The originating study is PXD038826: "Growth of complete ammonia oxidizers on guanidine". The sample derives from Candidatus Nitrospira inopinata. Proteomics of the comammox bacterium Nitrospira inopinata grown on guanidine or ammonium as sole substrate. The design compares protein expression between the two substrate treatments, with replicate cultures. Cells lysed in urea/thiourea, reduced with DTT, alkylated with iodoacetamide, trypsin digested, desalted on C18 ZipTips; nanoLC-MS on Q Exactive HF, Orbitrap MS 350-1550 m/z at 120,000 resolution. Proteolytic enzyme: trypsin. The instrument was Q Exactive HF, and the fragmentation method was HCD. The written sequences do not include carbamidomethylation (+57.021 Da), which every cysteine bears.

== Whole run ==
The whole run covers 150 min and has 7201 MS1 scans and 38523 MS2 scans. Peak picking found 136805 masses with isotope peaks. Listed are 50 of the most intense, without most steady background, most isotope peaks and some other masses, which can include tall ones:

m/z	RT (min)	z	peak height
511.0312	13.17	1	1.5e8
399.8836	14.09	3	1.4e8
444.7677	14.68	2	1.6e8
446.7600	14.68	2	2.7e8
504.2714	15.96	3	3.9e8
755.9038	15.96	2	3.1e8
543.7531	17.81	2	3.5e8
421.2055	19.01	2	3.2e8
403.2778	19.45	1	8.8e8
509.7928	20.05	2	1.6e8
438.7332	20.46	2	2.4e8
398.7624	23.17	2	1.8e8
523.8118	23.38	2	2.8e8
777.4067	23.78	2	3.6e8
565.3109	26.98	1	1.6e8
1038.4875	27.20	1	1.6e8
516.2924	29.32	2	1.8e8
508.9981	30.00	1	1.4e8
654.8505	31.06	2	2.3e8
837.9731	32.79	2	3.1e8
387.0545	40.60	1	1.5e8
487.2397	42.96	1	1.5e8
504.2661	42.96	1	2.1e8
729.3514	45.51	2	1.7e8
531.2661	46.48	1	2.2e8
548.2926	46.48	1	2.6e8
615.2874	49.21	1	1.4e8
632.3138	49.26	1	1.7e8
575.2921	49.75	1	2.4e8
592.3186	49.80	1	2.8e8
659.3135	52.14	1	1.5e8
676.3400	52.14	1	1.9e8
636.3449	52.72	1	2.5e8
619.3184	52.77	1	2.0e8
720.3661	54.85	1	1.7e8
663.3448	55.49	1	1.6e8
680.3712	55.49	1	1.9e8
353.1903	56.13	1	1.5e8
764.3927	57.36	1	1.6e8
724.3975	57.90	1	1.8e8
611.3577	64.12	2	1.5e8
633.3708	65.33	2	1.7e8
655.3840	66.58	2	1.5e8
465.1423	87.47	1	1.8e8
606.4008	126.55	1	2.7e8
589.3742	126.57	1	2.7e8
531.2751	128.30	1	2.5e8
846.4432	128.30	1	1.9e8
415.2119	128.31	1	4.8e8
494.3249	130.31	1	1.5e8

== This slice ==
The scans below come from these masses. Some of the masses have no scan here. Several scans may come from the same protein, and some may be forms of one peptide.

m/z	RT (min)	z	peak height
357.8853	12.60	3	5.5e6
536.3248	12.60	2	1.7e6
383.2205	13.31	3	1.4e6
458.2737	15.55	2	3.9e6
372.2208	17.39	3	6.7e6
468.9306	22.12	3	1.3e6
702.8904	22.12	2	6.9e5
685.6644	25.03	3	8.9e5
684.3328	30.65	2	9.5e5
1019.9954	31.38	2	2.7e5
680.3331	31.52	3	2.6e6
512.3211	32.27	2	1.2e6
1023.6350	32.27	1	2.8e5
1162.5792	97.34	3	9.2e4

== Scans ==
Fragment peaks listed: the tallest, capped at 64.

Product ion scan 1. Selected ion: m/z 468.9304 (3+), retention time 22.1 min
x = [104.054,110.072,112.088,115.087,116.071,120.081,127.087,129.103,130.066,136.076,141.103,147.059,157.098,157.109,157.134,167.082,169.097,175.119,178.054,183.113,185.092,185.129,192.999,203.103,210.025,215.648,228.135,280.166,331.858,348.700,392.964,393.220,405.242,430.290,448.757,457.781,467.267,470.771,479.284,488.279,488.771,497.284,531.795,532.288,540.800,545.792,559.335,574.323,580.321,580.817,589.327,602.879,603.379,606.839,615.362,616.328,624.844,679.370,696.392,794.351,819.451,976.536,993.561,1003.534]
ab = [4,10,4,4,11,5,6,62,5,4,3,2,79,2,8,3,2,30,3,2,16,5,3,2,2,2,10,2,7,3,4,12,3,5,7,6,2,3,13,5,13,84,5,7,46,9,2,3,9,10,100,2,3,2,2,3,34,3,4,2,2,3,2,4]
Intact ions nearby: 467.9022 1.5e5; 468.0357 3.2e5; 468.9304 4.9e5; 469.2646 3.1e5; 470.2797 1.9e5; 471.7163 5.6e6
Annotated peaks:
- y10^2, 589.327
- y8^2, 497.284
- b1, 157.098
- a1, 129.103
- y9^2, 540.800
- y11^2, 624.844
- y1, 175.119
- PS internal, 185.092
- y8-NH3^2, 488.771
- y10^3, 393.220
- imm. H, 110.072
- b2, 228.135
- y10-NH3^2, 580.817
- y10-H2O^2, 580.321
- y9-NH3^2, 532.288
- y7^2, 448.757
- y8-H2O^2, 488.279
- y9-H2O^2, 531.795
- y3, 430.290
- y5, 696.392
- imm. R-NH3, 112.088
- y5-NH3, 679.370
- y5^2, 348.700
- y8-NH3, 976.536
- y6^2, 405.242
- y11-NH3^2, 616.328
- AP-CO internal, 141.103
- PS-H2O internal, 167.082
- y1-H2O, 157.109
- AP internal, 169.097
- y8, 993.561
- y3^2, 215.648
- y4, 559.335
- y4^2, 280.166
Hits:
1. (carb)-LAPSPSLHEVRR (90%)
Protein: Nicotinate phosphoribosyltransferase (pncB, A0A0S4KSZ6, Candidatus Nitrospira)

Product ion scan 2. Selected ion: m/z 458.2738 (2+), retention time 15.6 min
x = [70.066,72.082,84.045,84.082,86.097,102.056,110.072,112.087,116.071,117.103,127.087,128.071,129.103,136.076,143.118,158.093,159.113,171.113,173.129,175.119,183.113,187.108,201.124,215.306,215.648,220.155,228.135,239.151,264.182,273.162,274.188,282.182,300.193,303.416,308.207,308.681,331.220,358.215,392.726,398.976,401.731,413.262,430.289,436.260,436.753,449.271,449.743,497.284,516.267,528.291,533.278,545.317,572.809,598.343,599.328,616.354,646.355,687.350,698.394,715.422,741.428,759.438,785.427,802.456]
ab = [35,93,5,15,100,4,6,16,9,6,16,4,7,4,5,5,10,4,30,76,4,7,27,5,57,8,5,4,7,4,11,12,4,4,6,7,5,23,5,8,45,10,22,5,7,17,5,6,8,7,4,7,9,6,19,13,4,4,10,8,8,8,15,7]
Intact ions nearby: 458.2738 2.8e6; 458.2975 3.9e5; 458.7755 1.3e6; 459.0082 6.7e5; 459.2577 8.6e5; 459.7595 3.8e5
Annotated peaks:
- imm. L/I, 86.097
- imm. V, 72.082
- y1, 175.119
- y7^2, 401.731
- a2, 173.129
- b2, 201.124
- y6^2, 358.215
- y3, 430.289
- y5-NH3, 599.328
- precursor-H2O^2, 449.271
- imm. R-NH3, 112.087
- y7-NH3, 785.427
- y5, 616.354
- b3-H2O, 282.182
- y3-NH3, 413.262
- y6-NH3, 698.394
- SV-CO internal, 159.113
- y6, 715.422
- b7, 741.428
- y4-NH3, 528.291
- y4, 545.317
- y7, 802.456
- y5^2, 308.681
- SV internal, 187.108
- y5-H2O, 598.343
- y1-NH3, 158.093
- y2, 331.220
- VA-CO internal, 143.118
- y7-H2O^2, 392.726
- b2-H2O, 183.113
- VA internal, 171.113
- y4^2, 273.162
- b3, 300.193
Hits:
1. LSVADVRR (99%)
Protein: Proteasome subunit alpha (prcA, A0A0S4L2E2, Candidatus Nitrospira)

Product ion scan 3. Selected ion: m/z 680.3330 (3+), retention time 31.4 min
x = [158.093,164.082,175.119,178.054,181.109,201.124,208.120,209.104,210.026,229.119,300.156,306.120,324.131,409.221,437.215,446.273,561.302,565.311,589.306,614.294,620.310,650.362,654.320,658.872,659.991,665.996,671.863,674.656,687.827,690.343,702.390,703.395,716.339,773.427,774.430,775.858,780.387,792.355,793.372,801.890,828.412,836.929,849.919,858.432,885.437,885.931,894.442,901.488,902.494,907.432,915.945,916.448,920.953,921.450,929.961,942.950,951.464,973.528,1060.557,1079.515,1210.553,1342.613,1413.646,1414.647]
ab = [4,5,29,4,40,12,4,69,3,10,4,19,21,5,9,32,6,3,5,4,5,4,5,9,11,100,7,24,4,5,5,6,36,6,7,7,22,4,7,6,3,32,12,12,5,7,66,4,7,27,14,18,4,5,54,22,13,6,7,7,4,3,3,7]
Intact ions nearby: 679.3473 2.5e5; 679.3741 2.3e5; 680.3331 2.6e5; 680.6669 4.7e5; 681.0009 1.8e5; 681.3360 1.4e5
Annotated peaks:
- b2, 209.104
- a2, 181.109
- y12^2, 716.339
- y4, 446.273
- y1, 175.119
- y15-NH3^2, 907.432
- precursor-NH3^3, 674.656
- y16-NH3^2, 942.950
- b3, 324.131
- b3-H2O, 306.120
- y8-NH3, 916.448
- y15^2, 915.945
- y16^2, 951.464
- y14-NH3^2, 849.919
- VT internal, 201.124
- y14^2, 858.432
- DL internal, 229.119
- b4, 437.215
- y9-NH3, 1079.515
- y13-NH3^2, 793.372
- y12-NH3, 1414.647
- y13^2, 801.890
- y5, 561.302
- y6, 690.343
- a4, 409.221
- y10-NH3, 1210.553
- y1-NH3, 158.093
- y11^2, 687.827
- ADL internal, 300.156
- y10^2, 614.294
Hits:
1. HADLK(carb)GFMYSREDVTAR (90%)
Protein: Proteasome subunit alpha (prcA, A0A0S4L2E2, Candidatus Nitrospira)

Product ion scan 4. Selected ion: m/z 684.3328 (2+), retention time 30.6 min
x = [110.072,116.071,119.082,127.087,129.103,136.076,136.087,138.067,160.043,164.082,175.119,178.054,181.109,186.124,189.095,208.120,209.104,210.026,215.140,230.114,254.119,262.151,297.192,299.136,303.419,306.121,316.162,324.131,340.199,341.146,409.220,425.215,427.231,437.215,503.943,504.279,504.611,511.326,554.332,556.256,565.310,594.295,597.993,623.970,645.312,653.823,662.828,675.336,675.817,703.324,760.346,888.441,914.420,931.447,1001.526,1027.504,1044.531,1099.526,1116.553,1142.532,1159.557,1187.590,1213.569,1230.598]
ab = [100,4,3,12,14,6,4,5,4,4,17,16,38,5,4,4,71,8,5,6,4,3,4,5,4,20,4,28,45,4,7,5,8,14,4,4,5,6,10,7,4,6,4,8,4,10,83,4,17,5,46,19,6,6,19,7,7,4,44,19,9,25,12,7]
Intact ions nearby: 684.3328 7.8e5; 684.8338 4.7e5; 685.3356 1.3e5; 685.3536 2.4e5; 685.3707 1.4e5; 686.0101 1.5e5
Compared with scan 3, the neutral mass is about 671.33 Da lighter. Recurring here: that scan's b2, b3, b4 and y1.
Annotated peaks:
- imm. H, 110.072
- b2, 209.104
- y6, 760.346
- a2, 181.109
- b3, 324.131
- b3-H2O, 306.121
- y9-NH3, 1142.532
- precursor-NH3^2, 675.817
- y1, 175.119
- b4, 437.215
- y10-NH3, 1213.569
- y9, 1159.557
- y8, 1044.531
- y8-NH3, 1027.504
- a4, 409.220
- y10, 1230.598
- y4, 556.256
- y7, 931.447
- y7-NH3, 914.420
- imm. Y, 136.076
- y5, 703.324
- y3, 425.215
- y2, 262.151
Hits:
1. HADLK(carb)GFMYSR (90%)
Protein: Proteasome subunit alpha (prcA, A0A0S4L2E2, Candidatus Nitrospira)

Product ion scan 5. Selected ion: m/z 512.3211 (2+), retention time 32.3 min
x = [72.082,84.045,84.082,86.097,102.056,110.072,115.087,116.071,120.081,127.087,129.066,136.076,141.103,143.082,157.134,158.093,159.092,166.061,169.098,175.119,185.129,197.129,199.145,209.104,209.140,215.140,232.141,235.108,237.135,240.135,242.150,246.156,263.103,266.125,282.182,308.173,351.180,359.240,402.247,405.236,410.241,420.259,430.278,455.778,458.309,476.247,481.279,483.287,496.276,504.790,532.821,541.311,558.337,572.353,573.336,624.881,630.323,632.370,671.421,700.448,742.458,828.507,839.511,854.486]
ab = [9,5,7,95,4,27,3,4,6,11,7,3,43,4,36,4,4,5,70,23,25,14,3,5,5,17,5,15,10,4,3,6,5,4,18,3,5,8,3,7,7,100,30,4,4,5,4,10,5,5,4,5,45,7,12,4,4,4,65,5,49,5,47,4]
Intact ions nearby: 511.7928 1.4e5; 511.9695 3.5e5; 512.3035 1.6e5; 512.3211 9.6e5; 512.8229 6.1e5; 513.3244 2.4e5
Annotated peaks:
- y8^2, 420.259
- imm. L/I, 86.097
- AP internal, 169.098
- y6, 671.421
- y7, 742.458
- y8, 839.511
- y5, 558.337
- AP-CO internal, 141.103
- a2, 157.134
- y4, 430.278
- b2, 185.129
- y1, 175.119
- b3, 282.182
- y3, 359.240
- PALQ internal, 410.241
- y2, 246.156
- imm. Q-NH3, 84.045
- y5-NH3, 541.311
- PALQA internal, 481.279
- APA internal, 240.135
- y9^2, 455.778
- y1-NH3, 158.093
- LQ internal, 242.150
Hits:
1. IAPALQALAR (99%)
Protein: Nicotinate phosphoribosyltransferase (pncB, A0A0S4KSZ6, Candidatus Nitrospira)

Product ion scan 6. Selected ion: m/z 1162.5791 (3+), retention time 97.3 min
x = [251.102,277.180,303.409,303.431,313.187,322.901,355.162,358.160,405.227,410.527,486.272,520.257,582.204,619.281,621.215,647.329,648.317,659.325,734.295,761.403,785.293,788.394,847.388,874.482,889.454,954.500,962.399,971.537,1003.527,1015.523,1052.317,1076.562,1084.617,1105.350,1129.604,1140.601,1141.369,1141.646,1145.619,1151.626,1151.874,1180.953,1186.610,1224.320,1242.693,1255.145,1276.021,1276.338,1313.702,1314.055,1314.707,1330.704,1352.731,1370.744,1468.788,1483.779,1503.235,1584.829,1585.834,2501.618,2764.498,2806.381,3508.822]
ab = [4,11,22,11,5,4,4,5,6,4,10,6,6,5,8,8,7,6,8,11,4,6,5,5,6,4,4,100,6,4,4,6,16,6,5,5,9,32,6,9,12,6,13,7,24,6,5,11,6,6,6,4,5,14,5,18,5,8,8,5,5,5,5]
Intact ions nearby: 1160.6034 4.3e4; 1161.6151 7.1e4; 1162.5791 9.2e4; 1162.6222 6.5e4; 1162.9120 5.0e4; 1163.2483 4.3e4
Annotated peaks:
- y8, 971.537
- y10, 1141.646
- y11, 1242.693
- y9, 1084.617
- y12, 1370.744
- y6, 761.403
- y8^2, 486.272
- b6-H2O, 621.215
- y14+i, 1585.834
- y14, 1584.829
- b7-H2O, 734.295
- y5, 648.317
- b5, 582.204
- y4, 520.257
- y3, 405.227
- y7, 874.482
- b8-H2O, 847.388
- LED internal, 358.160
- y12-H2O, 1352.731
- y8-NH3, 954.500
- b9-H2O, 962.399
- b2, 251.102
Hits:
1. SYTDDGLLDYDVVTTLEDVQTGLPLLQDVMR isolated at M+1 (90%)
Protein: Nicotinate phosphoribosyltransferase (pncB, A0A0S4KSZ6, Candidatus Nitrospira)

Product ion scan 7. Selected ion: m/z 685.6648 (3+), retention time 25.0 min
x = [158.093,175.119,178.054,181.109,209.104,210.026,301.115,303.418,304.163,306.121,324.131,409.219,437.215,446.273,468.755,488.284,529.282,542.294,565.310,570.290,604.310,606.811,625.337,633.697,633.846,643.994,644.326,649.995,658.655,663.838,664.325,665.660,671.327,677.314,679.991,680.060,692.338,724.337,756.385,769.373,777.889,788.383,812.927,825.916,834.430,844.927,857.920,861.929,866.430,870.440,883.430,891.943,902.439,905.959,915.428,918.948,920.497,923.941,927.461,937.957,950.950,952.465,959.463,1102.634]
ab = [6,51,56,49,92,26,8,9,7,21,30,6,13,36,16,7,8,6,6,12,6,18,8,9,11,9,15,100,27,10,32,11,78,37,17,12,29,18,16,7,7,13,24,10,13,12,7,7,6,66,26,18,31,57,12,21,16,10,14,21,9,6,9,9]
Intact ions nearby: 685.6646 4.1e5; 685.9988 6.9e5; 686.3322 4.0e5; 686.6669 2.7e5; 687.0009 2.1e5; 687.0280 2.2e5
Annotated peaks:
- b2, 209.104
- y1, 175.119
- a2, 181.109
- y4, 446.273
- b3, 324.131
- y12-CH4SO^2, 692.338
- b3-H2O, 306.121
- y15-CH4SO^2, 891.943
- y12^2, 724.337
- precursor-NH3^3, 679.991
- y16-CH4SO^2, 927.461
- b4, 437.215
- y14-CH4SO^2, 834.430
- y15-NH3^2, 915.428
- y15^2, 923.941
- y16-NH3^2, 950.950
- y16^2, 959.463
- y14-NH3^2, 857.920
- a4, 409.219
- y14^2, 866.430
- y1-NH3, 158.093
Hits:
1. HADLK(carb)GFM(ox)YSREDVTAR (35%)
2. anything else (65%)
Protein: Proteasome subunit alpha (prcA, A0A0S4L2E2, Candidatus Nitrospira), if the peptide is right

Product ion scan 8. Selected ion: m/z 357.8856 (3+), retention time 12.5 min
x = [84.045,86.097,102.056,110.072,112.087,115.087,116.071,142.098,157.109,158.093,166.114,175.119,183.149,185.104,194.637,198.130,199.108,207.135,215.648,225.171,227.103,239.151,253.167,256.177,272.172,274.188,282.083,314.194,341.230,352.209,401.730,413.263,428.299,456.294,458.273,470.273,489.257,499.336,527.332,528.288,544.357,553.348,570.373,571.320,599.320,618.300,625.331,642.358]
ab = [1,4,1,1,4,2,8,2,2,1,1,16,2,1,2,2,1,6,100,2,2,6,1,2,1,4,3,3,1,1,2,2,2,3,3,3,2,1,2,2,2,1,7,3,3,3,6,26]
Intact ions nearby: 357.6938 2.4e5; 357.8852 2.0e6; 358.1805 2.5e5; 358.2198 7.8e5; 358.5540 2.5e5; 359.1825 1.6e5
Compared with scan 2, the neutral mass is about 156.10 Da heavier. The peaks in common include scan 2's y1 and y7^2. Shifted by that mass: that scan's b3 to 456.294 (b4 here).
Annotated peaks:
- y3^2, 215.648
- b6, 642.358
- y1, 175.119
- y3-NH3^2, 207.135
- b6-NH3, 625.331
- imm. R-NH3, 112.087
- imm. L/I, 86.097
- y8^2, 458.273
- b4, 456.294
- y2-NH3, 314.194
- VR internal, 256.177
- y3-NH3, 413.263
- y1-H2O, 157.109
- b5, 527.332
- y7^2, 401.730
- a4, 428.299
- y4-NH3, 528.288
- y2^2, 166.114
- precursor-NH3^3, 352.209
- y1-NH3, 158.093
- b2-NH3, 253.167
- a5, 499.336
Hits:
1. RLSVADVRR (99%)
Protein: Proteasome subunit alpha (prcA, A0A0S4L2E2, Candidatus Nitrospira)

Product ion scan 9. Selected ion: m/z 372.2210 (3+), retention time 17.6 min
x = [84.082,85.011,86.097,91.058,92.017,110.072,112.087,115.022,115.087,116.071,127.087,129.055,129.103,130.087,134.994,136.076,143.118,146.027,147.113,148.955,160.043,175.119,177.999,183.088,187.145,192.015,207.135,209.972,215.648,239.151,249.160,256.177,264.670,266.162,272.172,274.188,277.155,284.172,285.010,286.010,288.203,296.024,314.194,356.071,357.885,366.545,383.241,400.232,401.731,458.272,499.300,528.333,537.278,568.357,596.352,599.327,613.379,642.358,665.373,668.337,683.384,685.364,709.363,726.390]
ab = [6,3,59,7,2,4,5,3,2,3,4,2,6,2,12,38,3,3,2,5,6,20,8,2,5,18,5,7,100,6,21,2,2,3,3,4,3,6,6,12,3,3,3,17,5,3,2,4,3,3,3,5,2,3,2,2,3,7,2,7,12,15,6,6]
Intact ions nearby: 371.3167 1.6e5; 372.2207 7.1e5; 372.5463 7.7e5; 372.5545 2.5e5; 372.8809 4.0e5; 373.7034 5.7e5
Relative to scan 8, this peptide measures about 43.01 Da heavier. The peaks in common include scan 8's y1, y3^2, y7^2 and y8^2. Moved by the same mass: scan 8's b4 to 499.300, b6 to 685.364.
Annotated peaks:
- y3^2, 215.648
- imm. L/I, 86.097
- y1, 175.119
- b6, 685.364
- b6-NH3, 668.337
- imm. R-NH3, 112.087
- y3-NH3^2, 207.135
- b3, 400.232
- y8^2, 458.272
- b5-NH3^2, 277.155
- y7^2, 401.731
- y2-NH3, 314.194
- precursor-NH3^3, 366.545
- b4, 499.300
- VR internal, 256.177
- y5-NH3, 599.327
Hits:
1. (carb)-RLSVADVRR (80%)
2. anything else (20%)
Protein: Proteasome subunit alpha (prcA, A0A0S4L2E2, Candidatus Nitrospira), if the peptide is right

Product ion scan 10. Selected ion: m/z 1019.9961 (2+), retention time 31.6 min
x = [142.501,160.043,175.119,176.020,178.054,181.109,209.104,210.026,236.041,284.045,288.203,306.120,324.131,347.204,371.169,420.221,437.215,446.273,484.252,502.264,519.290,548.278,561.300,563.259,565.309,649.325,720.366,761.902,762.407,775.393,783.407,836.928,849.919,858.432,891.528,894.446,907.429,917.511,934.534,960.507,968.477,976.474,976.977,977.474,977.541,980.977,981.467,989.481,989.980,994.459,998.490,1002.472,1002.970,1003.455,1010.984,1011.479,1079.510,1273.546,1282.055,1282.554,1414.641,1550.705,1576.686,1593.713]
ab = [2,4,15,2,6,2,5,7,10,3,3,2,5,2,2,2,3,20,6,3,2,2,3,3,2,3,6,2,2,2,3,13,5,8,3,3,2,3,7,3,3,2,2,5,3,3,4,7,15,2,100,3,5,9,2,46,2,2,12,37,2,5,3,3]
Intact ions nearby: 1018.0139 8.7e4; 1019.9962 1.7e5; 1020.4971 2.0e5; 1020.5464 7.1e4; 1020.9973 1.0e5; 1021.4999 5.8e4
Same neutral mass and time as scan 3, whose b2, b3, b4, y4, y5 and y14^2 recur. So this is probably the same peptide, though this scan can't settle it alone.
Annotated peaks: no ion series assigned
Hits: no confident match

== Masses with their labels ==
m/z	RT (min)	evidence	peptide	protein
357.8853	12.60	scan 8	RLSVADVRR	prcA
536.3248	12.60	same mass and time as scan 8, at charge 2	RLSVADVRR	prcA
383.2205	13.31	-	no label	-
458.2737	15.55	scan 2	LSVADVRR	prcA
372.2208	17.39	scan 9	(carb)-RLSVADVRR (uncertain)	prcA, if the peptide is right
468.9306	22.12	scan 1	(carb)-LAPSPSLHEVRR	pncB
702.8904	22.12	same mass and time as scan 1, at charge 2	(carb)-LAPSPSLHEVRR	pncB
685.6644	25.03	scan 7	HADLK(carb)GFM(ox)YSREDVTAR (only a guess)	prcA, if the peptide is right
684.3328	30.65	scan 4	HADLK(carb)GFMYSR	prcA
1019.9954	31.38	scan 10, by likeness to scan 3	HADLK(carb)GFMYSREDVTAR	prcA
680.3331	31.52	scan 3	HADLK(carb)GFMYSREDVTAR	prcA
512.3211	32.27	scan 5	IAPALQALAR	pncB
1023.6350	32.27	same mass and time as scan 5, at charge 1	IAPALQALAR	pncB
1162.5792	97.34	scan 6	SYTDDGLLDYDVVTTLEDVQTGLPLLQDVMR isolated at M+1	pncB

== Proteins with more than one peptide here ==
- Scans 1, 5 and 6: 3 peptides of Nicotinate phosphoribosyltransferase (pncB, A0A0S4KSZ6, Candidatus Nitrospira). These scans cover residues 357-387, 392-403 and 429-438 of its 451 residues.
- Scans 2, 3, 4 and 8: 4 peptides of Proteasome subunit alpha (prcA, A0A0S4L2E2, Candidatus Nitrospira). These scans cover residues 81-97 and 216-224 of its 228 residues. Scans 7 and 9 may belong here too.